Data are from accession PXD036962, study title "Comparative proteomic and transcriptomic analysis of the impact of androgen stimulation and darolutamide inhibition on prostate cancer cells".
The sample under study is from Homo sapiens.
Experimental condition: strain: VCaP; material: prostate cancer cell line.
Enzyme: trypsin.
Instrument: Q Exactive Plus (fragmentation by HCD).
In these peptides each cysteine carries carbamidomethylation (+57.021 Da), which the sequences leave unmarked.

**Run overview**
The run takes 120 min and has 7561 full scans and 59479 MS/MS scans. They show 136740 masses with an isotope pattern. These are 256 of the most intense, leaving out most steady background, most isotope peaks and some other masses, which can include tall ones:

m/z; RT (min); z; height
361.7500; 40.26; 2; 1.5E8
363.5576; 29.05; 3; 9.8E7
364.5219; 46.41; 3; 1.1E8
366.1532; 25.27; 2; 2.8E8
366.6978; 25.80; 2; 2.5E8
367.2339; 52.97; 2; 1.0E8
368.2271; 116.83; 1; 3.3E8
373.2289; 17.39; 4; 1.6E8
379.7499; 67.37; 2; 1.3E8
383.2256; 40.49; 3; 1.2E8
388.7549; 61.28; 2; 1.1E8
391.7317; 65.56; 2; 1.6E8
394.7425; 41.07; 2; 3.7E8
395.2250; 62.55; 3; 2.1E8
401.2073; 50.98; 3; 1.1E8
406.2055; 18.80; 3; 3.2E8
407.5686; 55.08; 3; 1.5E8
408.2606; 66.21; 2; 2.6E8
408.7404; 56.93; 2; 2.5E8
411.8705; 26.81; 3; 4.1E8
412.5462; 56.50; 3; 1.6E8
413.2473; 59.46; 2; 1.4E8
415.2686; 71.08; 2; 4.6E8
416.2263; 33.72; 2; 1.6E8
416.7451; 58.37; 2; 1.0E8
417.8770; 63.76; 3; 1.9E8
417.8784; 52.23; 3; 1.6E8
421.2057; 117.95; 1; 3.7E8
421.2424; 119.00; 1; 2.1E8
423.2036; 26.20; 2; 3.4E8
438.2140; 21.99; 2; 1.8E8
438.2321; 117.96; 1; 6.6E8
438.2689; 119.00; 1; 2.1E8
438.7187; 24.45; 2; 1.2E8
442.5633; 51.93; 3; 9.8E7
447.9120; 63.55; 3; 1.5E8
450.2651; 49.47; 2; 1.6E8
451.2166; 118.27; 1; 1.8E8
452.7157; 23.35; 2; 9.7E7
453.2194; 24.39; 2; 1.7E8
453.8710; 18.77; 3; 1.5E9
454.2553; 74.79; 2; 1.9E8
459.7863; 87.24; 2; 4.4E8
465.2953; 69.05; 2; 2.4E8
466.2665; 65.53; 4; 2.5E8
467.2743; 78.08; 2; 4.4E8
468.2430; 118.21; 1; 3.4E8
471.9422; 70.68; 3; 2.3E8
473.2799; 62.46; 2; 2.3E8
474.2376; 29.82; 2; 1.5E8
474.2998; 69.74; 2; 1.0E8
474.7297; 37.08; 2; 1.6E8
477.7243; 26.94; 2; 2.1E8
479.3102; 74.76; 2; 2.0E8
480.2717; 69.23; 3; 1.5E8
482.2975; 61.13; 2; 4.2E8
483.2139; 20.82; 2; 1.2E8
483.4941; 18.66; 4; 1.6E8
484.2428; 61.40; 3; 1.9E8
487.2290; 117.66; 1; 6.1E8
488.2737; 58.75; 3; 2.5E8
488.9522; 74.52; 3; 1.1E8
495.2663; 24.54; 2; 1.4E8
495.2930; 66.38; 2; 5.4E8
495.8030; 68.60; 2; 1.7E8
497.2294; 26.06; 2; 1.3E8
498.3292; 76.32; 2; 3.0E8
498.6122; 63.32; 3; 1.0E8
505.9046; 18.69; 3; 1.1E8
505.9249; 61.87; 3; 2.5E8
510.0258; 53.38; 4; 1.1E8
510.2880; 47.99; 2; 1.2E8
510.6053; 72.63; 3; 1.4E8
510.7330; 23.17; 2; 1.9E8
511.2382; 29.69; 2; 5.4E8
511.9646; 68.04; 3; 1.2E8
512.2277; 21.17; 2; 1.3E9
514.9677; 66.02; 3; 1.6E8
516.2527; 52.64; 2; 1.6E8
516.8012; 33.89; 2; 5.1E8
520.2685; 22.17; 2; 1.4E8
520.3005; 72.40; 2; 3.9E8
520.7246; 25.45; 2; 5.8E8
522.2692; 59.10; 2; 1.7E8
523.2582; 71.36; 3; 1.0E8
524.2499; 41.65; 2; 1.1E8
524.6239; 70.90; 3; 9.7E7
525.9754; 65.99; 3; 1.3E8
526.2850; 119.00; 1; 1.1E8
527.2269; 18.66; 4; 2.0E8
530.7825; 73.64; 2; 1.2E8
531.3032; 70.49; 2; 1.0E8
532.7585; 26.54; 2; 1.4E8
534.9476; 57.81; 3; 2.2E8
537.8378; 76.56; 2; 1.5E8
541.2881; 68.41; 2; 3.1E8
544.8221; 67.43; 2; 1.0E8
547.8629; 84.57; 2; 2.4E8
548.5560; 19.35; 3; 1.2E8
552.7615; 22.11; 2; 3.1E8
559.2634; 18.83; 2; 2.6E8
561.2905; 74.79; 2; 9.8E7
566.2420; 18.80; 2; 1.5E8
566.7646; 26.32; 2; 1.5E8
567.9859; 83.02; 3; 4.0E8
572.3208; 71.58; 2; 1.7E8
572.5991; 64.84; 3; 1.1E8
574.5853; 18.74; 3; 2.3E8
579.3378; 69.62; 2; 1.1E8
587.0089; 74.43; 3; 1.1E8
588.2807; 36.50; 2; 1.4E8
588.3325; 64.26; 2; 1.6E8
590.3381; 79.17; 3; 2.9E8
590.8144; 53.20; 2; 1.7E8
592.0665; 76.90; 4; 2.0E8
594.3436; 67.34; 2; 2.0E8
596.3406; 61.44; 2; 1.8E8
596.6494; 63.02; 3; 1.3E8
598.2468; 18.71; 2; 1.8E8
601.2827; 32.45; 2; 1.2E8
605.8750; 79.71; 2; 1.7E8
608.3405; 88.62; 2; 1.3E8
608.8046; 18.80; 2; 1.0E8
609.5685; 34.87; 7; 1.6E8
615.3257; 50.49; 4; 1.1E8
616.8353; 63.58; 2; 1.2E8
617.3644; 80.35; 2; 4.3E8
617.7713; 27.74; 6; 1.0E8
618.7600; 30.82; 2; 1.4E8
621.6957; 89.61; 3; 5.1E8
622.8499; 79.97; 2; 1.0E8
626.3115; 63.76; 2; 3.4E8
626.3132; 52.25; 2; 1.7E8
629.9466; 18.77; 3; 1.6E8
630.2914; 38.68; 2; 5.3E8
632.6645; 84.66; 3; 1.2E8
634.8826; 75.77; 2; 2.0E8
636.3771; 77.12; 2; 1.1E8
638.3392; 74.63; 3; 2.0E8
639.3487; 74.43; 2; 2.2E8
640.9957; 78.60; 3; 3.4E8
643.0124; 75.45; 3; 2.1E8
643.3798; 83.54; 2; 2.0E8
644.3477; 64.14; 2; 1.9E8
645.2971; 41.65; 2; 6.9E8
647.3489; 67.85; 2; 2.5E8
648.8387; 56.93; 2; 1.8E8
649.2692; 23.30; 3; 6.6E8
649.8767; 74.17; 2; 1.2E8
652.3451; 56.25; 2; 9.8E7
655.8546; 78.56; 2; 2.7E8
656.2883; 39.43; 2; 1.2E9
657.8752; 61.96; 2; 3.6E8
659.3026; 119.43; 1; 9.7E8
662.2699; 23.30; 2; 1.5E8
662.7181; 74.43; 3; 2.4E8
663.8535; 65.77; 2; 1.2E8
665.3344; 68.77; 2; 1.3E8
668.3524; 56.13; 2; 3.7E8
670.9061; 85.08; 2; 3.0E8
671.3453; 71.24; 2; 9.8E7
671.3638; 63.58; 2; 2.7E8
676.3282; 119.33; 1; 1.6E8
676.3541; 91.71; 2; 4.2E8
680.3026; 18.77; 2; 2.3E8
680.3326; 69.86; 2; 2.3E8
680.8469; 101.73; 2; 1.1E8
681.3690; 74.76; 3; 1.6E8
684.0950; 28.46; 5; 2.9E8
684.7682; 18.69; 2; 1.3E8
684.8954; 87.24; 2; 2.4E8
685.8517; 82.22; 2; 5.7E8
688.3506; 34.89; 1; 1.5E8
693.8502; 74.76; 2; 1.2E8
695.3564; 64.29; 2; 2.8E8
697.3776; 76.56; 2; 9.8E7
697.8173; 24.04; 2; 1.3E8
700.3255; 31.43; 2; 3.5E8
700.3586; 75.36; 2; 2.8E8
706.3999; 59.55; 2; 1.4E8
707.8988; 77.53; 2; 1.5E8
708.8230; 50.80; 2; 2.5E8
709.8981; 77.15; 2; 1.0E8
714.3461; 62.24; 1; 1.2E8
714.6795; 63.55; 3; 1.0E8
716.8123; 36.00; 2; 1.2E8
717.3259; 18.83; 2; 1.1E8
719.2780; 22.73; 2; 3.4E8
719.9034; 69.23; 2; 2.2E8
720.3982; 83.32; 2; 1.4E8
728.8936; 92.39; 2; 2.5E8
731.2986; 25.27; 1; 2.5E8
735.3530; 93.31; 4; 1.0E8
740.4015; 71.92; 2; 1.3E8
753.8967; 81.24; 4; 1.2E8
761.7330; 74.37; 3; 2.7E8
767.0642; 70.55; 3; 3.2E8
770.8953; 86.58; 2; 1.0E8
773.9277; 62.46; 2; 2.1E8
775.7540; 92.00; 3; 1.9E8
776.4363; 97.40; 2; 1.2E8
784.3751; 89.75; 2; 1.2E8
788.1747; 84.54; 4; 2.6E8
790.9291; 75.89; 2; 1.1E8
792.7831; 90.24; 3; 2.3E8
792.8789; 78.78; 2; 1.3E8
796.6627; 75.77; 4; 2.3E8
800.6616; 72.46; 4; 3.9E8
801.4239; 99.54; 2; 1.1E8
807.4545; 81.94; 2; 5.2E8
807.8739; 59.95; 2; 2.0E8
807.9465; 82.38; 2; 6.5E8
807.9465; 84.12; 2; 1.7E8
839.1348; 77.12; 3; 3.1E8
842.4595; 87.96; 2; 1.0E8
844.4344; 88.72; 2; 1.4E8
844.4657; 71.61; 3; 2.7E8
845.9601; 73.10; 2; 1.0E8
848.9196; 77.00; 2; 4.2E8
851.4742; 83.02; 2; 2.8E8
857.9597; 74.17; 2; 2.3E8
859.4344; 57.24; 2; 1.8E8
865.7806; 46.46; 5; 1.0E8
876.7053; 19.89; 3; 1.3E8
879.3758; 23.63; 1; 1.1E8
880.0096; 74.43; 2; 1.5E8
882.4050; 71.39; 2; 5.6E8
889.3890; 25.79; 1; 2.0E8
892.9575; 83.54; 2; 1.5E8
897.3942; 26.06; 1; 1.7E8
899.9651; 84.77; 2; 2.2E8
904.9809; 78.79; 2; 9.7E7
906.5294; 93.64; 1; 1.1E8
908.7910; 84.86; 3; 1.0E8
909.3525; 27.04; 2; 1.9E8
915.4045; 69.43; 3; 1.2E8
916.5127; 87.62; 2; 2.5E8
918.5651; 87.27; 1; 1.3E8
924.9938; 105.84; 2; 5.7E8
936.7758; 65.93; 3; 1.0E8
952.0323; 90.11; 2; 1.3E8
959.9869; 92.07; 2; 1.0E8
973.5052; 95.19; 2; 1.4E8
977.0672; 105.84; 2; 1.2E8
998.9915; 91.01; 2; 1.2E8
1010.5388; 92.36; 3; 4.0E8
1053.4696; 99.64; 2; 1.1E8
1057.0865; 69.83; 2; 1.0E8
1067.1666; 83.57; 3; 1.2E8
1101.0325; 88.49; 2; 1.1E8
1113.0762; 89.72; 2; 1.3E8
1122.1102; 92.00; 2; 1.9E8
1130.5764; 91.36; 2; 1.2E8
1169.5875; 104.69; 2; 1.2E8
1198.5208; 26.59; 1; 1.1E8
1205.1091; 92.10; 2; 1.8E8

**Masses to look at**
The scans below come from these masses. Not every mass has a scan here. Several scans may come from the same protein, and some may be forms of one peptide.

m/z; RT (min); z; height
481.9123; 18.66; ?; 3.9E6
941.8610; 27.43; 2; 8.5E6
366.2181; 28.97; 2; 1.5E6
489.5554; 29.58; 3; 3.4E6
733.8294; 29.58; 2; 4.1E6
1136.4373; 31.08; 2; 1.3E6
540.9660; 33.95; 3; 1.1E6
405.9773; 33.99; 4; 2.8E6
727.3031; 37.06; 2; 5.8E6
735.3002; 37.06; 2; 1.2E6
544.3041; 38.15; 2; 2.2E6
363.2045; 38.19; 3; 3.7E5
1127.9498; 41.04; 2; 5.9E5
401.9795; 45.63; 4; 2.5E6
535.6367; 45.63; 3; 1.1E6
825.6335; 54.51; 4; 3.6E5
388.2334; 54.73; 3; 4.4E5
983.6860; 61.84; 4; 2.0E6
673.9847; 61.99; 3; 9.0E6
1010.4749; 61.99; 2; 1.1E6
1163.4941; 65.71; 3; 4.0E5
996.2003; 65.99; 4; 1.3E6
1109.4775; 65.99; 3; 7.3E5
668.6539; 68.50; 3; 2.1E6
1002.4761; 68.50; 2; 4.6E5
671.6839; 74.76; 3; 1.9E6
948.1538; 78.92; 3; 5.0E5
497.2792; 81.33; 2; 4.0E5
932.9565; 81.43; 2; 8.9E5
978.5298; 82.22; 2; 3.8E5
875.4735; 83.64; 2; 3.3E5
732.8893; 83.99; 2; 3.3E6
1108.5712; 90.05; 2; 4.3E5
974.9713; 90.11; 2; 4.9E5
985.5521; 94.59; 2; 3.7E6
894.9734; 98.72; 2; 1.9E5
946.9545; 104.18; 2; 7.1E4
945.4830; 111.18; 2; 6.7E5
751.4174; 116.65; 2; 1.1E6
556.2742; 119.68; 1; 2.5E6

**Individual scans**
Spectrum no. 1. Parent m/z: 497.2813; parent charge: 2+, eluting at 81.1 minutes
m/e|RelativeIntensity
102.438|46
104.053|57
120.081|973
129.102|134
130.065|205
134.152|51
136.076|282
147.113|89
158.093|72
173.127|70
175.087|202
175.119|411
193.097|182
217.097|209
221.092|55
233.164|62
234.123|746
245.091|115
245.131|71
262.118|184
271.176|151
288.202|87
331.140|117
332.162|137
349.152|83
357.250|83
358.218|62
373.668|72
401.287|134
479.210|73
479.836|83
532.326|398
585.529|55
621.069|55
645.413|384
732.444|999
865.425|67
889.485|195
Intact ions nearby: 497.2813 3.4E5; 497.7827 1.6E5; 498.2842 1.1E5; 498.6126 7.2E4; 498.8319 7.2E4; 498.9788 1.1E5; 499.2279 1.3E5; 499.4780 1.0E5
Sequences that fit:
1. NFSLMLLR | confident
Source protein: T-cell receptor gamma alternate reading frame protein (TRGC1, A2JGV3)
Interpreted peaks: 104.053 (imm. M), 120.081 (imm. F), 158.093 (y(1)-NH3), 175.119 (y(1)), 234.123 (a(2)), 245.091 (b(2)-NH3), 245.131 (internal LM), 262.118 (b(2)), 271.176 (y(2)-NH3), 288.202 (y(2)), 331.140 (b(3)-H2O), 332.162 (internal SLM), 349.152 (b(3)), 358.218 (internal LML), 401.287 (y(3)), 532.326 (y(4)), 645.413 (y(5)), 732.444 (y(6))

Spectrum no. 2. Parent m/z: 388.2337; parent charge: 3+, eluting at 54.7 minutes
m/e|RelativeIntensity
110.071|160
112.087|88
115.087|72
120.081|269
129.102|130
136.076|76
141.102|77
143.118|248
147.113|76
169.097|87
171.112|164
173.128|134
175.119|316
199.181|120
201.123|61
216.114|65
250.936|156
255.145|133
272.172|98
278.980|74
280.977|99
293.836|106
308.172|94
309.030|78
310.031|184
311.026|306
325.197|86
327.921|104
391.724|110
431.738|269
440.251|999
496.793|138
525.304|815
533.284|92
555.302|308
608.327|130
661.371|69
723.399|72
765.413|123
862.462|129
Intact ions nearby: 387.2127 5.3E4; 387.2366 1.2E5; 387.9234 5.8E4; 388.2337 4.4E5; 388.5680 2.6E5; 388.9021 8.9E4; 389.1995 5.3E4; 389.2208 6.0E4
Sequences that fit:
1. LGLPARPWPR | confident
Source protein: Mitochondrial amidoxime reducing component 2 (MTARC2, Q969Z3)
Interpreted peaks: 112.087 (imm. R-NH3), 141.102 (internal PA-CO), 143.118 (a(2)), 169.097 (internal PA), 171.112 (b(2)), 175.119 (y(1)), 255.145 (y(2)-NH3), 272.172 (y(2)), 293.836 (y(7)³⁺), 325.197 (internal PAR), 391.724 (y(6)²⁺), 431.738 (y(7)-NH3²⁺), 440.251 (y(7)²⁺), 496.793 (y(8)²⁺), 525.304 (y(9)²⁺), 555.302 (y(4)), 608.327 (internal PARPW), 765.413 (y(6)-NH3), 862.462 (y(7)-NH3)

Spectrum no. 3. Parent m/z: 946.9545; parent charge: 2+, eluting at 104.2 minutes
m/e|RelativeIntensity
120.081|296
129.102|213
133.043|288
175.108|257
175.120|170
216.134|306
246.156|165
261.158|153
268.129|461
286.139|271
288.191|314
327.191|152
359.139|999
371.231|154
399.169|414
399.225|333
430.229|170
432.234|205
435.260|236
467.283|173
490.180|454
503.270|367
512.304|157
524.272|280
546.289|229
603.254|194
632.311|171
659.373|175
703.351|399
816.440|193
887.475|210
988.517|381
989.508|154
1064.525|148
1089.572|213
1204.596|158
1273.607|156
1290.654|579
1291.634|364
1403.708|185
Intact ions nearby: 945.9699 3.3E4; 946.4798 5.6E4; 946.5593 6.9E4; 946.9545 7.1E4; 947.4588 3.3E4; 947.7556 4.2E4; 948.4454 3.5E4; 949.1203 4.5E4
Sequences that fit:
1. [+27.9949]-AVCMLSNTTAIAEAWAR | probable
Source protein: Tubulin alpha-1A chain (TUBA1A, Q71U36) (or a close relative)
Interpreted peaks: 133.043 (imm. C(cam)), 175.120 (y(1)), 246.156 (y(2)), 359.139 (b(3)), 432.234 (y(3)), 490.180 (b(4)), 503.270 (y(4)), 603.254 (b(5)), 632.311 (y(5)), 703.351 (y(6)), 816.440 (y(7)), 887.475 (y(8)), 988.517 (y(9)), 1089.572 (y(10)), 1273.607 (y(12)-NH3), 1290.654 (y(12)), 1403.708 (y(13))

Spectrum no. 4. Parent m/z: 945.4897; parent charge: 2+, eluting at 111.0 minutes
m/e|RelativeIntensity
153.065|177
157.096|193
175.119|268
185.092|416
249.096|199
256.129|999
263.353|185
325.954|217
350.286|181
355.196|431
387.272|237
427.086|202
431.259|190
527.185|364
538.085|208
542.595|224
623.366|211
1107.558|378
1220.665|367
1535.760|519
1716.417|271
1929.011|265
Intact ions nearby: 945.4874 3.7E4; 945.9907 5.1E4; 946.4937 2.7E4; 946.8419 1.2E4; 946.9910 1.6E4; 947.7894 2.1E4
Sequences that fit:
1. SPAVWELAEEYLDIVR | probable
Source protein: tRNA-dihydrouridine(16/17) synthase [NAD(P)(+)]-like (DUS1L, Q6P1R4)
Interpreted peaks: 157.096 (a(2)), 175.119 (y(1)), 185.092 (b(2)), 256.129 (b(3)), 355.196 (b(4)), 387.272 (y(3)), 1107.558 (y(9)), 1220.665 (y(10)), 1535.760 (y(12))

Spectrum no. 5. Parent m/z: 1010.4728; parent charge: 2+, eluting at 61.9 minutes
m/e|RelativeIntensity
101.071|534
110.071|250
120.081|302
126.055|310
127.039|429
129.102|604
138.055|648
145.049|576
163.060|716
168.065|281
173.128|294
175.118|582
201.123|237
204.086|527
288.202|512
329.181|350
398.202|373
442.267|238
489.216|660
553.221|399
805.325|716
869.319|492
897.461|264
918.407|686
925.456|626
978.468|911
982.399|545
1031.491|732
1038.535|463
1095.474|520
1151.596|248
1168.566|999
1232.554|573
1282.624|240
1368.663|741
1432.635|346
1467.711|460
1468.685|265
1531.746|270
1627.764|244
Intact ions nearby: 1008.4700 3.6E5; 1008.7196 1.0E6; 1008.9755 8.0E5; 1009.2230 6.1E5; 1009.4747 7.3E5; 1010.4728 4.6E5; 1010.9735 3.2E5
Sequences that fit:
1. SLQCVSLHLLSNDM[+15.9949]CAR | confident
Source protein: Kallikrein-2 (KLK2, P20151)
Interpreted peaks: 101.071 (imm. Q), 110.071 (imm. H), 173.128 (a(2)), 175.118 (y(1)), 201.123 (b(2)), 329.181 (b(3)), 489.216 (b(4)), 553.221 (y(4)), 805.325 (y(7)-CH4SO), 869.319 (y(7)), 897.461 (a(8)), 918.407 (y(8)-CH4SO), 925.456 (b(8)), 978.468 (precursor-CH4SO²⁺), 982.399 (y(8)), 1031.491 (y(9)-CH4SO), 1038.535 (b(9)), 1095.474 (y(9)), 1232.554 (y(10)), 1368.663 (y(12)-CH4SO), 1467.711 (b(13)), 1531.746 (y(13)), 1627.764 (y(14)-CH4SO)

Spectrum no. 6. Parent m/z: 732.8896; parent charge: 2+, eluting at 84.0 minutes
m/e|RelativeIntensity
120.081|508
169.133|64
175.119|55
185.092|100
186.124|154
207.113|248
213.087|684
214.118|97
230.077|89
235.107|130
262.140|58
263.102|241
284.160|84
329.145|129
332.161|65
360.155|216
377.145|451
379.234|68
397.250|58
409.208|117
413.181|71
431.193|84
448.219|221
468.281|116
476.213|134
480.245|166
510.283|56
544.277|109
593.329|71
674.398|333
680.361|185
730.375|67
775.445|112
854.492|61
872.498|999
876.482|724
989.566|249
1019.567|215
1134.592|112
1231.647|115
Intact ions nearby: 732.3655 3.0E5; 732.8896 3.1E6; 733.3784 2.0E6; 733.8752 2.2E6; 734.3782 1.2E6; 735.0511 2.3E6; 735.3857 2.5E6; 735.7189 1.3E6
Sequences that fit:
1. FDNVLPVSLAFDK | confident
Source protein: Ubiquitin-like modifier-activating enzyme ATG7 (ATG7, O95352)
Interpreted peaks: 120.081 (imm. F), 235.107 (a(2)), 262.140 (y(2)), 263.102 (b(2)), 284.160 (internal PVS), 329.145 (internal DNV), 377.145 (b(3)), 409.208 (y(3)), 448.219 (a(4)), 468.281 (internal PVSLA), 476.213 (b(4)), 480.245 (y(4)), 593.329 (y(5)), 680.361 (y(6)), 876.482 (y(8)), 989.566 (y(9))
Looks chimeric with: SFPDFPTPGVVFR/2 at m/z 733.38, with 175.119 (y(1)), 332.161 (b(3)), 674.398 (y(6)), 775.445 (y(7)), 872.498 (y(8)), 1019.567 (y(9)), 1134.592 (y(10)), 1231.647 (y(11))

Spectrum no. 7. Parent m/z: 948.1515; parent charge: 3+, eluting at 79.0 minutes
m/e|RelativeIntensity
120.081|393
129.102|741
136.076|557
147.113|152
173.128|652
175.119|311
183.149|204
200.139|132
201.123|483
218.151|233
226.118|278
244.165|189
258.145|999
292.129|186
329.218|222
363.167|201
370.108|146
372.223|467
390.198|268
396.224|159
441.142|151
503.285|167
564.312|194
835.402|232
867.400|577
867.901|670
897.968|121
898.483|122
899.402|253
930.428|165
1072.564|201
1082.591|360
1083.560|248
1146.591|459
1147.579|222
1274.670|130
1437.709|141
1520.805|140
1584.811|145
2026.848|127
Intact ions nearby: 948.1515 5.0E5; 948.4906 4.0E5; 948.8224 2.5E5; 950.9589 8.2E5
Sequences that fit:
1. SLGVGYAAVDNPIFYKPNTAM[+15.9949]LLGDAK selected as M+1 | possible
2. SLGVGYAAVDN[+0.9840]PIFYKPNTAM[+15.9949]LLGDAK | possible
The extra dalton could be deamidation or an isotope peak.
Source protein: NAD(P) transhydrogenase, mitochondrial (NNT, Q13423)
Interpreted peaks for the first candidate: 120.081 (imm. F), 129.102 (y(1)-H2O), 136.076 (imm. Y), 147.113 (y(1)), 173.128 (a(2)), 200.139 (y(2)-H2O), 201.123 (b(2)), 218.151 (y(2)), 258.145 (b(3)), 292.129 (internal GYA), 363.167 (internal GYAA), 390.198 (y(4)), 396.224 (b(5)-H2O), 503.285 (y(5)), 897.968 (y(16)²⁺), 1082.591 (y(11)-CH4SO), 1146.591 (y(11)), 1274.670 (y(12)), 1520.805 (y(14)-CH4SO), 1584.811 (y(14))

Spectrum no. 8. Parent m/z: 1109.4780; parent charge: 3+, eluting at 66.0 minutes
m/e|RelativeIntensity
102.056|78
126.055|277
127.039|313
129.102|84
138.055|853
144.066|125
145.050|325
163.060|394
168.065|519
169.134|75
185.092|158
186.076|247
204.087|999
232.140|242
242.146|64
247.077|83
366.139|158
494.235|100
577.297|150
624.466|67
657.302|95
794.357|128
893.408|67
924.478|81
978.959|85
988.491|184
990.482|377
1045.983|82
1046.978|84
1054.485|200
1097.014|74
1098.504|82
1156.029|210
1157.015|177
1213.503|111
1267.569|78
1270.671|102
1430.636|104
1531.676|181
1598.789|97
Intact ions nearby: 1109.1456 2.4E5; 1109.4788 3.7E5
Sequences that fit:
1. YSLN[+1216.4229]VTYNYPVHYFDGR selected as M+2 | probable
Source protein: Cell cycle control protein 50A (TMEM30A, Q9NV96)
Interpreted peaks: 138.055 (oxonium HexNAc fragment), 144.066 (oxonium HexNAc fragment), 168.065 (oxonium HexNAc-2H2O), 186.076 (oxonium HexNAc-H2O), 204.087 (oxonium HexNAc), 232.140 (y(2)), 366.139 (oxonium HexHexNAc), 494.235 (y(4)), 577.297 (b(5)), 657.302 (y(5)), 794.357 (y(6)), 990.482 (y(8)), 1054.485 (Y0²⁺), 1156.029 (Y1²⁺), 1267.569 (y(10)), 1430.636 (y(11)), 1531.676 (y(12))

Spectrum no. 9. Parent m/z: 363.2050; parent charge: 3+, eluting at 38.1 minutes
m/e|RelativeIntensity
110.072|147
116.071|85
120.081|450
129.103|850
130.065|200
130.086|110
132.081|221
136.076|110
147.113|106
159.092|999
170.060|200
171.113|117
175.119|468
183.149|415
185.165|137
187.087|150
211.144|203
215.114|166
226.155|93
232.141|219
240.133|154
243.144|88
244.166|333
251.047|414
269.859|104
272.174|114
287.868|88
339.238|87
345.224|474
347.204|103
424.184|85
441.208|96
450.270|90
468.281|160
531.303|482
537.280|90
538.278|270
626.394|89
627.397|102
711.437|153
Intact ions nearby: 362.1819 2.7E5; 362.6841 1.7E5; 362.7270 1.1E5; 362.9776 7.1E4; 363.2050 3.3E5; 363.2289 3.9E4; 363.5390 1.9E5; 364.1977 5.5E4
Sequences that fit:
1. KNSQVWLGR | confident
Source protein: Kallikrein-2 (KLK2, P20151)
Interpreted peaks: 159.092 (imm. W), 175.119 (y(1)), 215.114 (y(2)-NH3), 232.141 (y(2)), 243.144 (b(2)), 345.224 (y(3)), 441.208 (b(4)-NH3), 531.303 (y(4))

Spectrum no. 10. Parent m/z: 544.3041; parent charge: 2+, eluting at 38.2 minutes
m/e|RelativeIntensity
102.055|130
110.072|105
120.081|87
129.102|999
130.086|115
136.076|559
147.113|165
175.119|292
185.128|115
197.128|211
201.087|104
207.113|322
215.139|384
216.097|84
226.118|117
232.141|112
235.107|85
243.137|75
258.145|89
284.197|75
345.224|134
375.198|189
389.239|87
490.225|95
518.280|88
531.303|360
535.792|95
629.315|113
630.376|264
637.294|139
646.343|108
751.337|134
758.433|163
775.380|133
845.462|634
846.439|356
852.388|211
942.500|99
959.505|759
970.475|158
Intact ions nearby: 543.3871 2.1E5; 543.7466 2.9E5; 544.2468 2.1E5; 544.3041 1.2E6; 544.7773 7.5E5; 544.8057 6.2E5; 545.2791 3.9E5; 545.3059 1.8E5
Same neutral mass as scan 9, at another charge and at about the same time. Shared peaks include that scan's y(1), y(2), y(3) and y(4).
Sequences that fit:
1. KNSQVWLGR | confident
Source protein: Kallikrein-2 (KLK2, P20151)
Interpreted peaks: 175.119 (y(1)), 226.118 (b(2)-NH3), 232.141 (y(2)), 345.224 (y(3)), 531.303 (y(4)), 535.792 (precursor-NH3²⁺), 630.376 (y(5)), 758.433 (y(6)), 845.462 (y(7)), 959.505 (y(8))
Looks chimeric with: ELAEQELEK/2 at m/z 544.78, with 147.113 (y(1)), 389.239 (y(3)), 518.280 (y(4)), 646.343 (y(5)), 775.380 (y(6))

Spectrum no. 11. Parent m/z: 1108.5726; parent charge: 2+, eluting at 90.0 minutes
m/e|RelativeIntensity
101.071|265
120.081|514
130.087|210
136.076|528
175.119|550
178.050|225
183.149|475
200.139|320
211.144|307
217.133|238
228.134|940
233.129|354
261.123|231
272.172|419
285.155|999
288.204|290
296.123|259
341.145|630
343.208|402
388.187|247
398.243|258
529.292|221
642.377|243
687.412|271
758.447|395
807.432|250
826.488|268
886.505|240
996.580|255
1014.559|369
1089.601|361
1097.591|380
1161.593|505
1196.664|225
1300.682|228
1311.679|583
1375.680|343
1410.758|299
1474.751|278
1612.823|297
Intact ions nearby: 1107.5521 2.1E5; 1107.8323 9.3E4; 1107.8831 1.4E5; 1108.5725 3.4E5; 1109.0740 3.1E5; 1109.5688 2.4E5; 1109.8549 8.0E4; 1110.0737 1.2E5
Sequences that fit: no peptide assigned

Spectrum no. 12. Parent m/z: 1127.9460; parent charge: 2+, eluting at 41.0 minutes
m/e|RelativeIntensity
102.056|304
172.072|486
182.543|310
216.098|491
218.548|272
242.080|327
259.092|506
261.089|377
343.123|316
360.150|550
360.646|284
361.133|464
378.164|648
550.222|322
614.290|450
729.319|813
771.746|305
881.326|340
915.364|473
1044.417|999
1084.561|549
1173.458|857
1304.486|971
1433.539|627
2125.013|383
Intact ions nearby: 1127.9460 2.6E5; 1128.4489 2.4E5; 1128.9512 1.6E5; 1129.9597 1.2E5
Sequences that fit:
1. RSGPTDDGEEEMEEDTVTNGS | probable
Source protein: U2 small nuclear ribonucleoprotein A' (SNRPA1, P09661)
Interpreted peaks: 172.072 (internal NG), 216.098 (internal TN), 259.092 (internal EE), 261.089 (internal EM), 360.150 (y(4)-H2O), 361.133 (y(4)-NH3), 378.164 (y(4)), 614.290 (b(6)), 729.319 (b(7)), 881.326 (b(16)-NH3²⁺), 915.364 (b(9)), 1044.417 (b(10)), 1173.458 (b(11)), 1304.486 (b(12)), 1433.539 (b(13))

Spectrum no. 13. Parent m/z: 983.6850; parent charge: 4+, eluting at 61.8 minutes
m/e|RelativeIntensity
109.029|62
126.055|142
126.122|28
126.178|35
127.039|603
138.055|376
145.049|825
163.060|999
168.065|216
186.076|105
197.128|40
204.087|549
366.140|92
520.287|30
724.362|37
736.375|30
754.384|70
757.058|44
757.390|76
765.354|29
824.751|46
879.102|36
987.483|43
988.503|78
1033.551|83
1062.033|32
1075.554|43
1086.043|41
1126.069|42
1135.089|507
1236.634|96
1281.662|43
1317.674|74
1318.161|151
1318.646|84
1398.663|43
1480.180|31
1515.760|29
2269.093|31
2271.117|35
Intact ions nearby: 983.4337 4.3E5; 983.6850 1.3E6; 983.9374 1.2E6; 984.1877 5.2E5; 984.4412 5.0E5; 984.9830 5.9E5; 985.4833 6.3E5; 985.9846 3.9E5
Sequences that fit:
1. VPVSHSFPHPLYN[+1864.6342]MSLLK selected as M+1 | probable
Source protein: Kallikrein-2 (KLK2, P20151)
Interpreted peaks: 138.055 (oxonium HexNAc fragment), 168.065 (oxonium HexNAc-2H2O), 186.076 (oxonium HexNAc-H2O), 197.128 (b(2)), 204.087 (oxonium HexNAc), 366.140 (oxonium HexHexNAc), 520.287 (b(5)), 736.375 (b(7)-H2O), 754.384 (b(7)), 757.058 (Y1³⁺), 757.390 (Y1³⁺ 13C), 824.751 (Y2³⁺), 988.503 (b(9)), 1033.551 (Y0²⁺), 1135.089 (Y1²⁺), 1236.634 (Y2²⁺), 1317.674 (Y3²⁺), 1398.663 (Y4²⁺)

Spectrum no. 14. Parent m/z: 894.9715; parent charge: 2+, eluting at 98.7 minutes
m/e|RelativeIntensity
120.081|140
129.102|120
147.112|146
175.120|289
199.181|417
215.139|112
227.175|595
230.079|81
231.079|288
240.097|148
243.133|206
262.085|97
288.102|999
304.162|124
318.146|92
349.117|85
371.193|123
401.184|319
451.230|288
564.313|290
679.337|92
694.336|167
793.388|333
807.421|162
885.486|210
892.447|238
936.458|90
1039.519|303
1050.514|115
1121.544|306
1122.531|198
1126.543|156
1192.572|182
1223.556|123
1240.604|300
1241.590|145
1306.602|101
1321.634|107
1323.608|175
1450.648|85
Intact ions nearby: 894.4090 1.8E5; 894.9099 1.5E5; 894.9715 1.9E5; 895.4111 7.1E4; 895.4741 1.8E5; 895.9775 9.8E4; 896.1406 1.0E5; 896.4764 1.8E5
Sequences that fit:
1. LLLEQAANEIW[+31.9898]ESIK | probable
Source protein: Ubiquitin-like modifier-activating enzyme ATG7 (ATG7, O95352)
Interpreted peaks: 129.102 (y(1)-H2O), 147.112 (y(1)), 199.181 (a(2)), 227.175 (b(2)), 371.193 (internal LEQ), 694.336 (y(5)), 807.421 (y(6)), 936.458 (y(7)), 1050.514 (y(8)), 1121.544 (y(9)), 1192.572 (y(10))

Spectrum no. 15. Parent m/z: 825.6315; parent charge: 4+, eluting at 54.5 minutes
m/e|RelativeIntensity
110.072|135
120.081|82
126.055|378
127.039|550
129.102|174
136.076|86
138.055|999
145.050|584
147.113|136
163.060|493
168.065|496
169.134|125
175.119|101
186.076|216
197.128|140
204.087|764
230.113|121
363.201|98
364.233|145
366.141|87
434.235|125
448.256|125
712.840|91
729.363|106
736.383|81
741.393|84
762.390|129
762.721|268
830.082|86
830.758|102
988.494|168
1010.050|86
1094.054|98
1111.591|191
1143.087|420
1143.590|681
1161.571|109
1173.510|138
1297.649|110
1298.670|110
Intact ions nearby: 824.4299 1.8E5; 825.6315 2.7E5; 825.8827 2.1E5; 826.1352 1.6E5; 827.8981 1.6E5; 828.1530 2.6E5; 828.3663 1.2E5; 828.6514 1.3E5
Sequences that fit: no confident match

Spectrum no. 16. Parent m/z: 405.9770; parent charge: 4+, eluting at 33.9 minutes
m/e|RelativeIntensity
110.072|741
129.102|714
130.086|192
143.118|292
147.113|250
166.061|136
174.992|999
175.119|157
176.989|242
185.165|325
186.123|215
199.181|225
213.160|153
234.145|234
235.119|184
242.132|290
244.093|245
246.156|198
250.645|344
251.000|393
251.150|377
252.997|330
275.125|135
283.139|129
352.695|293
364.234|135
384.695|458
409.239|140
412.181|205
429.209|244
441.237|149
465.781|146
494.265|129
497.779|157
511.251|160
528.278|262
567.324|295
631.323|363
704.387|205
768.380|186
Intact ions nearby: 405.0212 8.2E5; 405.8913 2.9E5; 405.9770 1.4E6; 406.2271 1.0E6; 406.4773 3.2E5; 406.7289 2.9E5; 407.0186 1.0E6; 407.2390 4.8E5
Sequences that fit:
1. GKDQVVILHHM[+15.9949]LSK | confident
Source protein: RNA cytidine acetyltransferase (NAT10, Q9H0A0)
Interpreted peaks: 110.072 (imm. H), 129.102 (y(1)-H2O), 130.086 (y(1)-NH3), 147.113 (y(1)), 186.123 (b(2)), 234.145 (y(2)), 283.139 (b(3)-H2O), 352.695 (y(6)-CH4SO²⁺), 364.234 (internal ILH), 384.695 (y(6)²⁺), 409.239 (y(7)-CH4SO²⁺), 412.181 (b(4)-NH3), 429.209 (b(4)), 441.237 (y(7)²⁺), 465.781 (y(8)-CH4SO²⁺), 494.265 (y(4)), 497.779 (y(8)²⁺), 511.251 (b(5)-NH3), 528.278 (b(5)), 567.324 (y(5)-CH4SO), 631.323 (y(5)), 704.387 (y(6)-CH4SO), 768.380 (y(6))

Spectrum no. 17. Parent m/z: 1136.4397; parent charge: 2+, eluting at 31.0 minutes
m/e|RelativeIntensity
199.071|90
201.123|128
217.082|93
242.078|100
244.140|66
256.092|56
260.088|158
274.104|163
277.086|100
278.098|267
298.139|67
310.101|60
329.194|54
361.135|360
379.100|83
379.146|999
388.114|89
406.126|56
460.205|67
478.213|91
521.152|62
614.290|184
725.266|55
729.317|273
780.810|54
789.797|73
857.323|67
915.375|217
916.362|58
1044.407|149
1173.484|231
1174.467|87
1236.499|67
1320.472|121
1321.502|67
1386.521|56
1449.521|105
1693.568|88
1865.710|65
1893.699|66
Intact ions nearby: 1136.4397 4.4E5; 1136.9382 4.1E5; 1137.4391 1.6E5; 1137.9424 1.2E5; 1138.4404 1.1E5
Against scan 12, this peptide measures about 16.99 Da heavier. Recurring here: that scan's b(6), b(7), b(9), b(10) and b(11).
Sequences that fit:
1. RSGPTDDGEEEM[+15.9949]EEDTVTN[+0.9840]GS | probable
Source protein: U2 small nuclear ribonucleoprotein A' (SNRPA1, P09661)
Interpreted peaks: 199.071 (internal TD-H2O), 201.123 (internal TV), 217.082 (internal TD), 244.140 (b(2)), 256.092 (internal TN[+0.9840]G-H2O), 260.088 (y(3)-H2O), 274.104 (internal TN[+0.9840]G), 277.086 (internal EM[+15.9949]), 278.098 (y(3)), 361.135 (y(4)-H2O), 379.146 (y(4)), 388.114 (internal EEM[+15.9949]-H2O), 406.126 (internal EEM[+15.9949]), 460.205 (y(5)-H2O), 478.213 (y(5)), 521.152 (internal M[+15.9949]EED), 614.290 (b(6)), 725.266 (b(13)²⁺), 729.317 (b(7)), 789.797 (b(14)²⁺), 915.375 (b(9)), 1044.407 (b(10)), 1173.484 (b(11)), 1449.521 (b(13)), 1893.699 (b(17))

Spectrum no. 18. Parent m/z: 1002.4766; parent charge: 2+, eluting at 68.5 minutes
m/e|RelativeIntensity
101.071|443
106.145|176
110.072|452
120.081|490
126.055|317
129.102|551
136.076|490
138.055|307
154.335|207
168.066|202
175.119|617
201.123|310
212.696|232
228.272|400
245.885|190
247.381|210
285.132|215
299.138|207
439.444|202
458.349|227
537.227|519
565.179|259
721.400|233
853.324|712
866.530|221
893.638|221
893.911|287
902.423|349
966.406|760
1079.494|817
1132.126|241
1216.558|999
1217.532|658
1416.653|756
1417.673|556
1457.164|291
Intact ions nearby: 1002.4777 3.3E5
Compared with scan 5, the neutral mass is about 15.99 Da lighter. Recurring here: that scan's b(2) and y(1). Shifted by that mass: that scan's y(4) to 537.227, y(7) to 853.324, y(8) to 966.406, y(9) to 1079.494, y(10) to 1216.558.
Sequences that fit:
1. SLQCVSLHLLSNDMCAR | confident
Source protein: Kallikrein-2 (KLK2, P20151)
Interpreted peaks: 101.071 (imm. Q), 110.072 (imm. H), 175.119 (y(1)), 201.123 (b(2)), 537.227 (y(4)), 853.324 (y(7)), 893.911 (y(15)-NH3²⁺), 902.423 (y(15)²⁺), 966.406 (y(8)), 1079.494 (y(9)), 1216.558 (y(10)), 1416.653 (y(12))

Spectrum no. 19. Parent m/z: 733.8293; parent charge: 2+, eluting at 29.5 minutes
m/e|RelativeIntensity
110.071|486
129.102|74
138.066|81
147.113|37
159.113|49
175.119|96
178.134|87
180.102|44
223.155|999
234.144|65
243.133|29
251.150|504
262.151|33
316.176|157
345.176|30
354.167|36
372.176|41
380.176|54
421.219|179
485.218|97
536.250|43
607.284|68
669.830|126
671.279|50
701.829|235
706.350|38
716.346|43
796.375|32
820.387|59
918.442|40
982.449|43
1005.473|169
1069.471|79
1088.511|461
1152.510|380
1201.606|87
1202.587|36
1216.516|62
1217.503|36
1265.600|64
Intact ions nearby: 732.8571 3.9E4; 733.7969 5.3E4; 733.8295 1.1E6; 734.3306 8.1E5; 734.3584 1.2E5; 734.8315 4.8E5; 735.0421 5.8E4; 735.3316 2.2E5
Sequences that fit:
1. HIM[+15.9949]GQNVADYM[+15.9949]R | probable
Source protein: Large ribosomal subunit protein uL18 (RPL5, P46777)
Interpreted peaks: 110.071 (imm. H), 175.119 (y(1)), 223.155 (a(2)), 251.150 (b(2)), 380.176 (b(3)-H2O), 421.219 (y(3)-CH4SO), 485.218 (y(3)), 536.250 (y(4)-CH4SO), 607.284 (y(5)-CH4SO), 671.279 (y(5)), 701.829 (precursor-CH4SO²⁺), 706.350 (y(6)-CH4SO), 796.375 (b(7)), 918.442 (b(9)-CH4SO), 982.449 (b(9)), 1005.473 (y(9)-CH4SO), 1069.471 (y(9)), 1152.510 (y(10)-CH4SO), 1216.516 (y(10)), 1265.600 (y(11)-CH4SO)

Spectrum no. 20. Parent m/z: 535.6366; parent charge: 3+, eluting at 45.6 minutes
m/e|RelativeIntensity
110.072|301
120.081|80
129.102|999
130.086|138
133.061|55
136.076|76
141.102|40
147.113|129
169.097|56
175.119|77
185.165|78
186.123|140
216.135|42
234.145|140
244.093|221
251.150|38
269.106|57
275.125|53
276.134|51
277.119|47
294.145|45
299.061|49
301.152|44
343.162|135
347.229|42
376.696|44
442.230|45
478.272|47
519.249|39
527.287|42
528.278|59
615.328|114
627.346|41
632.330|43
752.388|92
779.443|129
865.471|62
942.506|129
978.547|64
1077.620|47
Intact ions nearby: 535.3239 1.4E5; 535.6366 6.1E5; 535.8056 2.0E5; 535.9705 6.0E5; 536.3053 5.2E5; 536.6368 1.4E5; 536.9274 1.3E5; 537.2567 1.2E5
Compared with scan 16, the neutral mass is about 15.99 Da lighter. The peaks in common include that scan's b(2), b(5), y(1) and y(2). Moved by the same mass, divided by the ion's charge: scan 16's y(4) to 478.272, y(5) to 615.328, y(6) to 752.388, y(6)²⁺ to 376.696.
Sequences that fit:
1. GKDQVVILHHMLSK | confident
Source protein: RNA cytidine acetyltransferase (NAT10, Q9H0A0)
Interpreted peaks: 110.072 (imm. H), 129.102 (y(1)-H2O), 130.086 (y(1)-NH3), 147.113 (y(1)), 169.097 (b(2)-NH3), 186.123 (b(2)), 216.135 (y(2)-H2O), 234.145 (y(2)), 301.152 (b(3)), 343.162 (internal DQV), 347.229 (y(3)), 376.696 (y(6)²⁺), 442.230 (internal DQVV), 478.272 (y(4)), 519.249 (internal LHHM), 528.278 (b(5)), 615.328 (y(5)), 627.346 (b(6)), 752.388 (y(6)), 865.471 (y(7)), 978.547 (y(8)), 1077.620 (y(9))

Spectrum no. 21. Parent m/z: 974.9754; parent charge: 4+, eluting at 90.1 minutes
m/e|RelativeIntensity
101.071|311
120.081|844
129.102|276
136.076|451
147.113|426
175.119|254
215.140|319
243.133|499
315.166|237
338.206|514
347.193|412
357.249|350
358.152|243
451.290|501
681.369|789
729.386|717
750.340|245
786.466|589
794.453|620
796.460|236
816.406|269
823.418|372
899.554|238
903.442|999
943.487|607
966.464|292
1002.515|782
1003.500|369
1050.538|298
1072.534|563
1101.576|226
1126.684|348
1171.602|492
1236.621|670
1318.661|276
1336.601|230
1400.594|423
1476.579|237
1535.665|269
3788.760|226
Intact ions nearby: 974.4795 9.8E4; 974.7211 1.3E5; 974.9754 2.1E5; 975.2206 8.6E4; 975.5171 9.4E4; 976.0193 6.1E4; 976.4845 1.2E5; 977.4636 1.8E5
Sequences that fit: none found

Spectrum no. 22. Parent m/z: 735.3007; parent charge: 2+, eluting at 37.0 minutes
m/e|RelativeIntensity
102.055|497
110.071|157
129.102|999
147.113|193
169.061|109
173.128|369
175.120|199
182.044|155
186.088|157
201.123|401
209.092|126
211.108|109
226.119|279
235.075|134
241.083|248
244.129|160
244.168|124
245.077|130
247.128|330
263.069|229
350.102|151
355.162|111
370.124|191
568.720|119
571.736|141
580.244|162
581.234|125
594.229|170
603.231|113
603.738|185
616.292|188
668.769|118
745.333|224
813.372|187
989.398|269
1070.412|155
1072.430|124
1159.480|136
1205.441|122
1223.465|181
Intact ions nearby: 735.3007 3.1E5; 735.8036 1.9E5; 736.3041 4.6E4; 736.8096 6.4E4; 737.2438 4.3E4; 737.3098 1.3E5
Sequences that fit:
1. DKKDEEEDM[+15.9949]SLD | confident
Source protein: Proteasomal ubiquitin receptor ADRM1 (ADRM1, Q16186)
Interpreted peaks: 102.055 (imm. E), 226.119 (b(2)-H2O), 244.129 (b(2)), 247.128 (y(2)), 350.102 (internal DM[+15.9949]S), 568.720 (b(9)²⁺), 603.231 (b(10)-H2O²⁺), 616.292 (b(5)), 668.769 (b(11)²⁺), 745.333 (b(6)), 989.398 (b(8)), 1072.430 (b(9)-CH4SO), 1205.441 (b(10)-H2O), 1223.465 (b(10))

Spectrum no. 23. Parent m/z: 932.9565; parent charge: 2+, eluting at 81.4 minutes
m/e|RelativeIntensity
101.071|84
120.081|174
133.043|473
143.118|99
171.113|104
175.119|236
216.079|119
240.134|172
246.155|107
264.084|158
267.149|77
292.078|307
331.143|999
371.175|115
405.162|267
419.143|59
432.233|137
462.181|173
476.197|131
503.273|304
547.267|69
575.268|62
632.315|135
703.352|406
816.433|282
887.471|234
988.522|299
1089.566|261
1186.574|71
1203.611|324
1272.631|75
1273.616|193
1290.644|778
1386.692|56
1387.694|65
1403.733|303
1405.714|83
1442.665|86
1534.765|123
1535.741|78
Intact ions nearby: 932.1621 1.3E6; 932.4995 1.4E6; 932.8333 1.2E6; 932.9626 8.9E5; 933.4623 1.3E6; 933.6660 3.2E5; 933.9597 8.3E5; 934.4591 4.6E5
Against scan 3, this peptide measures about 28.00 Da lighter. The peaks in common include that scan's y(5), y(6), y(7), y(8), y(9), y(10), y(12) and y(13). Shifted by that mass: scan 3's b(3) to 331.143, b(4) to 462.181, b(5) to 575.268.
Sequences that fit:
1. AVCMLSNTTAIAEAWAR | confident
Source protein: Tubulin alpha-1A chain (TUBA1A, Q71U36) (or a close relative)
Interpreted peaks: 133.043 (imm. C(cam)), 143.118 (a(2)), 171.113 (b(2)), 175.119 (y(1)), 246.155 (y(2)), 264.084 (internal CM-CO), 292.078 (internal CM), 331.143 (b(3)), 405.162 (internal CML), 432.233 (y(3)), 462.181 (b(4)), 503.273 (y(4)), 575.268 (b(5)), 632.315 (y(5)), 703.352 (y(6)), 816.433 (y(7)), 887.471 (y(8)), 988.522 (y(9)), 1089.566 (y(10)), 1186.574 (y(11)-NH3), 1203.611 (y(11)), 1272.631 (y(12)-H2O), 1273.616 (y(12)-NH3), 1290.644 (y(12)), 1386.692 (y(13)-NH3), 1387.694 (y(13)-NH3 13C), 1403.733 (y(13)), 1534.765 (y(14))

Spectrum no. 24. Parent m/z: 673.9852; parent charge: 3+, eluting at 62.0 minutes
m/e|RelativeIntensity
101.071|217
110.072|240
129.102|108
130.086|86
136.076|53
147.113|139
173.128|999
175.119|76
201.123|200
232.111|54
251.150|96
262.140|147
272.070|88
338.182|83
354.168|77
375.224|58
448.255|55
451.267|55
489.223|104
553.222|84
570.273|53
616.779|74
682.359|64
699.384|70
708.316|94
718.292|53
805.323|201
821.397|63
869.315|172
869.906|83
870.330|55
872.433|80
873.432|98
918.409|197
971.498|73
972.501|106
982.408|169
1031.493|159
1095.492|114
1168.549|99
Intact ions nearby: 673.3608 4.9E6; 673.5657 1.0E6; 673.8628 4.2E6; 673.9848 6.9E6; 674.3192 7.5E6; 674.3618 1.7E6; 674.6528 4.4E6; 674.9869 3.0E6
The same neutral mass as scan 5, at another charge and at about the same time. The peaks in common include scan 5's b(2), y(1), y(4), y(8) and y(9).
Sequences that fit:
1. SLQCVSLHLLSNDM[+15.9949]CAR | probable
Source protein: Kallikrein-2 (KLK2, P20151)
Interpreted peaks: 101.071 (imm. Q), 110.072 (imm. H), 173.128 (a(2)), 175.119 (y(1)), 201.123 (b(2)), 251.150 (internal LH), 338.182 (internal SLH), 451.267 (internal SLHL), 489.223 (y(4)-CH4SO), 553.222 (y(4)), 570.273 (b(5)-H2O), 616.779 (y(10)²⁺), 718.292 (y(6)-CH4SO), 805.323 (y(7)-CH4SO), 918.409 (y(8)-CH4SO), 982.408 (y(8)), 1031.493 (y(9)-CH4SO), 1095.492 (y(9)), 1168.549 (y(10)-CH4SO)

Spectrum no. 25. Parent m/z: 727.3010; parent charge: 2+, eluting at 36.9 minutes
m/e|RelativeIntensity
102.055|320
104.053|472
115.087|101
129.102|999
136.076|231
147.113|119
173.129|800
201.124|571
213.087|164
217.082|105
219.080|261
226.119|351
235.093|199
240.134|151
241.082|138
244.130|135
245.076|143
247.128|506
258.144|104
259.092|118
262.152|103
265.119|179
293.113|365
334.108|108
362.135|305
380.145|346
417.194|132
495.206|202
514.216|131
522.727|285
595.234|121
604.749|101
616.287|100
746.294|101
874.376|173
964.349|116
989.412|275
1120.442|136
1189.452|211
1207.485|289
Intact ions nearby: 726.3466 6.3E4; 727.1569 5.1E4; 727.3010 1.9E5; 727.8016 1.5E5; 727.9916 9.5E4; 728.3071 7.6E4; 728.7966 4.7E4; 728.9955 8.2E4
Against scan 22, this peptide measures about 16.00 Da lighter. The peaks in common include scan 22's b(2), b(5), b(8) and y(2). Moved by the same mass: scan 22's b(10) to 1207.485.
Sequences that fit:
1. DKKDEEEDMSLD | confident
Source protein: Proteasomal ubiquitin receptor ADRM1 (ADRM1, Q16186)
Interpreted peaks: 102.055 (imm. E), 104.053 (imm. M), 226.119 (b(2)-H2O), 244.130 (b(2)), 247.128 (y(2)), 334.108 (internal DMS), 495.206 (b(8)²⁺), 595.234 (b(10)-H2O²⁺), 616.287 (b(5)), 874.376 (b(7)), 989.412 (b(8)), 1120.442 (b(9)), 1189.452 (b(10)-H2O), 1207.485 (b(10))

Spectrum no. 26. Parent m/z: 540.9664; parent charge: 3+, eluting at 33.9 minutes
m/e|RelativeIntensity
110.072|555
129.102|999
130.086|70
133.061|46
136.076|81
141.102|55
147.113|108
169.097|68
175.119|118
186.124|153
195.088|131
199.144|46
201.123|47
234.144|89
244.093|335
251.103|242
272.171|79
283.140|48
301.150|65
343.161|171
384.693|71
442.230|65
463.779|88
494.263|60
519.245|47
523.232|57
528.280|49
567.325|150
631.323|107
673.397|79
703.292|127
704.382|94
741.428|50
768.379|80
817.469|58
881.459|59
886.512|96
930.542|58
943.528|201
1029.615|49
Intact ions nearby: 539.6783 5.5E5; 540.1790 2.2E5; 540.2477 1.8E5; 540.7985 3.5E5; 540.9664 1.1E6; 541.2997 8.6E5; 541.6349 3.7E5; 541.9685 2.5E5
Same neutral mass as scan 16, in a different charge state and at about the same time. The peaks in common include that scan's b(2), b(5), y(1), y(2), y(4), y(5), y(6) and y(6)²⁺.
Sequences that fit:
1. GKDQVVILHHM[+15.9949]LSK | confident
Source protein: RNA cytidine acetyltransferase (NAT10, Q9H0A0)
Interpreted peaks: 110.072 (imm. H), 129.102 (y(1)-H2O), 130.086 (y(1)-NH3), 147.113 (y(1)), 169.097 (b(2)-NH3), 186.124 (b(2)), 234.144 (y(2)), 283.140 (b(3)-H2O), 301.150 (b(3)), 343.161 (internal DQV), 384.693 (y(6)²⁺), 442.230 (internal DQVV), 494.263 (y(4)), 528.280 (b(5)), 567.325 (y(5)-CH4SO), 631.323 (y(5)), 704.382 (y(6)-CH4SO), 768.379 (y(6)), 817.469 (y(7)-CH4SO), 881.459 (y(7)), 1029.615 (y(9)-CH4SO)

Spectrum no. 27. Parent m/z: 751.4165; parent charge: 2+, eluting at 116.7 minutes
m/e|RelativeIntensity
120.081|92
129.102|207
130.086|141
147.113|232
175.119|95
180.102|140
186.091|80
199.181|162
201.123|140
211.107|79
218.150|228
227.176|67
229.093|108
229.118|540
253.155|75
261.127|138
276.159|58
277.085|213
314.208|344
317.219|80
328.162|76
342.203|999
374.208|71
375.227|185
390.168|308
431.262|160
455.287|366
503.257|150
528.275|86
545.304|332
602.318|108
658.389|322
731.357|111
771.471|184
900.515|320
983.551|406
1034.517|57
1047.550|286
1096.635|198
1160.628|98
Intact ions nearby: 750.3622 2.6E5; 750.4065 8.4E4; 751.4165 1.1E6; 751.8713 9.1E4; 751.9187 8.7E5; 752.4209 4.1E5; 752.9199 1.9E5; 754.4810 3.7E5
Sequences that fit:
1. YPELVLERVLDR | unlikely
2. KADLVNRSIAQMR | unlikely
Another sequence also explains some of the peaks.
Source protein: Protocadherin gamma-A7 (PCDHGA7, Q9Y5G6), if the peptide is right
Interpreted peaks for the first candidate: 175.119 (y(1)), 261.127 (b(2)), 390.168 (b(3)), 503.257 (b(4)), 602.318 (b(5)), 658.389 (y(5)), 900.515 (y(7))

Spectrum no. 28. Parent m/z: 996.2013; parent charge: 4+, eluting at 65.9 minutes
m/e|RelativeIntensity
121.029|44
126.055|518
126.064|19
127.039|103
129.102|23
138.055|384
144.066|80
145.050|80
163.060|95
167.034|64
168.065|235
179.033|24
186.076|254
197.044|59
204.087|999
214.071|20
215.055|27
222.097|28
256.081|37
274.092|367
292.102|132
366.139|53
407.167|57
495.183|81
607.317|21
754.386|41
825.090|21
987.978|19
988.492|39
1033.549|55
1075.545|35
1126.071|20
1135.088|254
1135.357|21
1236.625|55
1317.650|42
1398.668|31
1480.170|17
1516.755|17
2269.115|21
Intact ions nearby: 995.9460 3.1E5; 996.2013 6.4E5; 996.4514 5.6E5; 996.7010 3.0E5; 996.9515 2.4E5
Sequences that fit: unidentified

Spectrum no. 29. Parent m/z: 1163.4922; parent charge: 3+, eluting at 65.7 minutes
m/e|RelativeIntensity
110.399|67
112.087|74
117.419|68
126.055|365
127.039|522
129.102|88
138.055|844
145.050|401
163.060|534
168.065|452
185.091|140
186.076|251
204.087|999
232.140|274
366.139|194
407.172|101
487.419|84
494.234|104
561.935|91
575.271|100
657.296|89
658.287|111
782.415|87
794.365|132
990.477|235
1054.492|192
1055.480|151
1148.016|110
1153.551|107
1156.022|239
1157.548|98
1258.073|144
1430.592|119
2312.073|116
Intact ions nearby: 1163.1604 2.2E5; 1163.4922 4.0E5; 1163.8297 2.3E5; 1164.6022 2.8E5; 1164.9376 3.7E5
Sequences that fit: unassigned

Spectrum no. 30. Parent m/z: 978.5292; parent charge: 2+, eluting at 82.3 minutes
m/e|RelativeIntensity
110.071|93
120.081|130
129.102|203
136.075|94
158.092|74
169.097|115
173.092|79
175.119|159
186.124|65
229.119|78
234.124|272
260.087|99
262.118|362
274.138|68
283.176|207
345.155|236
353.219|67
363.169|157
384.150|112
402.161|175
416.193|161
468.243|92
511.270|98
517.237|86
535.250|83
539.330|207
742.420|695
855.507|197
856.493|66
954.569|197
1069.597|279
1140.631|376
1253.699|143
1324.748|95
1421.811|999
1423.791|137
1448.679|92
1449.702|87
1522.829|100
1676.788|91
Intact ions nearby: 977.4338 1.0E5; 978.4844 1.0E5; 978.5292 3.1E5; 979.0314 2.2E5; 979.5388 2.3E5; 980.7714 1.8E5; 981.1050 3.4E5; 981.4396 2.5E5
Sequences that fit:
1. NFTATPALADVLPQTLQR | confident
Source protein: Protein-lysine N-methyltransferase SMYD4 (SMYD4, Q8IYR2)
Interpreted peaks: 120.081 (imm. F), 158.092 (y(1)-NH3), 169.097 (internal PA), 173.092 (internal TA), 175.119 (y(1)), 234.124 (a(2)), 262.118 (b(2)), 274.138 (internal TAT), 345.155 (b(3)-H2O), 353.219 (internal PALA), 363.169 (b(3)), 416.193 (b(4)-H2O), 468.243 (internal PALAD), 517.237 (b(5)-H2O), 535.250 (b(5)), 742.420 (y(6)), 855.507 (y(7)), 954.569 (y(8)), 1069.597 (y(9)), 1140.631 (y(10)), 1324.748 (y(12)), 1421.811 (y(13))

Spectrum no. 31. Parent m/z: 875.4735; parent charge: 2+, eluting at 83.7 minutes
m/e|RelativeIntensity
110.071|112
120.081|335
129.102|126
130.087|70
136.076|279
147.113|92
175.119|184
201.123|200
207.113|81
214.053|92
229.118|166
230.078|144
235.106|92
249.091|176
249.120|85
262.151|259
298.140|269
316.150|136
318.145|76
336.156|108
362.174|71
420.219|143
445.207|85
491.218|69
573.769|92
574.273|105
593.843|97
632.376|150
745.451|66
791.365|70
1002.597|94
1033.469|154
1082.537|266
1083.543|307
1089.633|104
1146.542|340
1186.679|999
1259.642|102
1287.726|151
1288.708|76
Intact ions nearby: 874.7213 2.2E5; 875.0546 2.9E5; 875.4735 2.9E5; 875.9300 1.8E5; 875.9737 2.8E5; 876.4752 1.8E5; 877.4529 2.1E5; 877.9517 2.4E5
Sequences that fit:
1. DLSFTPSGSLILVSASR | confident
Source protein: WD repeat and SOCS box-containing protein 2 (WSB2, Q9NYS7)
Interpreted peaks: 120.081 (imm. F), 175.119 (y(1)), 201.123 (a(2)), 207.113 (internal SF-CO), 229.118 (b(2)), 235.106 (internal SF), 262.151 (y(2)), 298.140 (b(3)-H2O), 316.150 (b(3)), 318.145 (internal SFT-H2O), 336.156 (internal SFT), 420.219 (y(4)), 445.207 (b(4)-H2O), 593.843 (y(12)²⁺), 632.376 (y(6)), 745.451 (y(7)), 1002.597 (y(10)), 1089.633 (y(11)), 1186.679 (y(12)), 1287.726 (y(13))

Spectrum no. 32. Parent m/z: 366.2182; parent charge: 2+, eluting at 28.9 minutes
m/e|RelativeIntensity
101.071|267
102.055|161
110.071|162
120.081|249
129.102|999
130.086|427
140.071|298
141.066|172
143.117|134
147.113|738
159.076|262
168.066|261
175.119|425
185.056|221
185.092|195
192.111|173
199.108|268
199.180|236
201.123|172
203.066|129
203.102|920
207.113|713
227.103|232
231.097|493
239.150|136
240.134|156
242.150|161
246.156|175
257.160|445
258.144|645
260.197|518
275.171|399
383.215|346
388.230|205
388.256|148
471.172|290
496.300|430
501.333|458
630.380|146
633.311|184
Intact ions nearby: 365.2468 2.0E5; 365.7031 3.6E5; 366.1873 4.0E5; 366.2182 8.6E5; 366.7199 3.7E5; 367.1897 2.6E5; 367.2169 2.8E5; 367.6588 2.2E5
Sequences that fit:
1. IGSVEVK | unlikely
2. TEVALAK | unlikely
3. LGSVEVK | unlikely
Source protein: Mitochondrial amidoxime reducing component 2 (MTARC2, Q969Z3) (or a close relative), if the peptide is right
Interpreted peaks for the first candidate: 102.055 (imm. E), 129.102 (y(1)-H2O), 130.086 (y(1)-NH3), 143.117 (a(2)), 147.113 (y(1)), 240.134 (b(3)-H2O), 258.144 (b(3))

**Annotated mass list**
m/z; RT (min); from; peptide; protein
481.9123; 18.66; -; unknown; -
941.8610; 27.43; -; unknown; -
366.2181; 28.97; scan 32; IGSVEVK (only a guess); MTARC2 (or a close relative), if the peptide is right
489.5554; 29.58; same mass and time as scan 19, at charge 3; HIM[+15.9949]GQNVADYM[+15.9949]R; RPL5
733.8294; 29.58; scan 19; HIM[+15.9949]GQNVADYM[+15.9949]R; RPL5
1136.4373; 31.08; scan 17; RSGPTDDGEEEM[+15.9949]EEDTVTN[+0.9840]GS; SNRPA1
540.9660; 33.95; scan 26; GKDQVVILHHM[+15.9949]LSK; NAT10
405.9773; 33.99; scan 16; GKDQVVILHHM[+15.9949]LSK; NAT10
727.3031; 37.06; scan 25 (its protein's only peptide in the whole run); DKKDEEEDMSLD; ADRM1 (rests on one peptide)
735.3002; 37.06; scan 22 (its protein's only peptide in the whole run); DKKDEEEDM[+15.9949]SLD; ADRM1 (rests on one peptide)
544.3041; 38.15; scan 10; KNSQVWLGR; KLK2
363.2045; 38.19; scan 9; KNSQVWLGR; KLK2
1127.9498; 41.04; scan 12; RSGPTDDGEEEMEEDTVTNGS; SNRPA1
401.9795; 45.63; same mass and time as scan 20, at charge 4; GKDQVVILHHMLSK; NAT10
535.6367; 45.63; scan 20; GKDQVVILHHMLSK; NAT10
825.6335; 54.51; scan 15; unknown; -
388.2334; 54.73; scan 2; LGLPARPWPR; MTARC2
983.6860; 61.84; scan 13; VPVSHSFPHPLYN[+1864.6342]MSLLK selected as M+1; KLK2
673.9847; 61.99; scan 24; SLQCVSLHLLSNDM[+15.9949]CAR; KLK2
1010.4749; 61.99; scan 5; SLQCVSLHLLSNDM[+15.9949]CAR; KLK2
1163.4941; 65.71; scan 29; unknown; -
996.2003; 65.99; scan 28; unknown; -
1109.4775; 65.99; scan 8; YSLN[+1216.4229]VTYNYPVHYFDGR selected as M+2; TMEM30A
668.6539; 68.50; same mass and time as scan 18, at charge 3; SLQCVSLHLLSNDMCAR; KLK2
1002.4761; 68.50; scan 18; SLQCVSLHLLSNDMCAR; KLK2
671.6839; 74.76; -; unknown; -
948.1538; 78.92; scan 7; SLGVGYAAVDNPIFYKPNTAM[+15.9949]LLGDAK selected as M+1 (uncertain); NNT
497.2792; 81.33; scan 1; NFSLMLLR; TRGC1
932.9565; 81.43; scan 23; AVCMLSNTTAIAEAWAR; TUBA1A (or a close relative)
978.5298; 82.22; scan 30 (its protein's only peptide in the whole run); NFTATPALADVLPQTLQR; SMYD4 (rests on one peptide)
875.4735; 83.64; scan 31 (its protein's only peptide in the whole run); DLSFTPSGSLILVSASR; WSB2 (rests on one peptide)
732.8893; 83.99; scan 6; FDNVLPVSLAFDK; ATG7
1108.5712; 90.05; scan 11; unknown; -
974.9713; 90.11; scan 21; unknown; -
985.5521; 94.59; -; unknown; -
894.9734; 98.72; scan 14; LLLEQAANEIW[+31.9898]ESIK; ATG7
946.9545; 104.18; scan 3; [+27.9949]-AVCMLSNTTAIAEAWAR; TUBA1A (or a close relative)
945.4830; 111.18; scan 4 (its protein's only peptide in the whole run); SPAVWELAEEYLDIVR; DUS1L (rests on one peptide)
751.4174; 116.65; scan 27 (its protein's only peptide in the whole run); YPELVLERVLDR (only a guess); PCDHGA7, if the peptide is right (rests on one peptide)
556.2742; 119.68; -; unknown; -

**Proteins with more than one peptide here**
- Scans 5, 9, 10, 13, 18 and 24: 3 peptides of Kallikrein-2 (KLK2, P20151). These scans cover residues 69-77, 90-107 and 170-186 of its 261 residues.
- Scans 6 and 14: 2 peptides of Ubiquitin-like modifier-activating enzyme ATG7 (ATG7, O95352). These scans cover residues 103-117 and 633-645 of its 703 residues.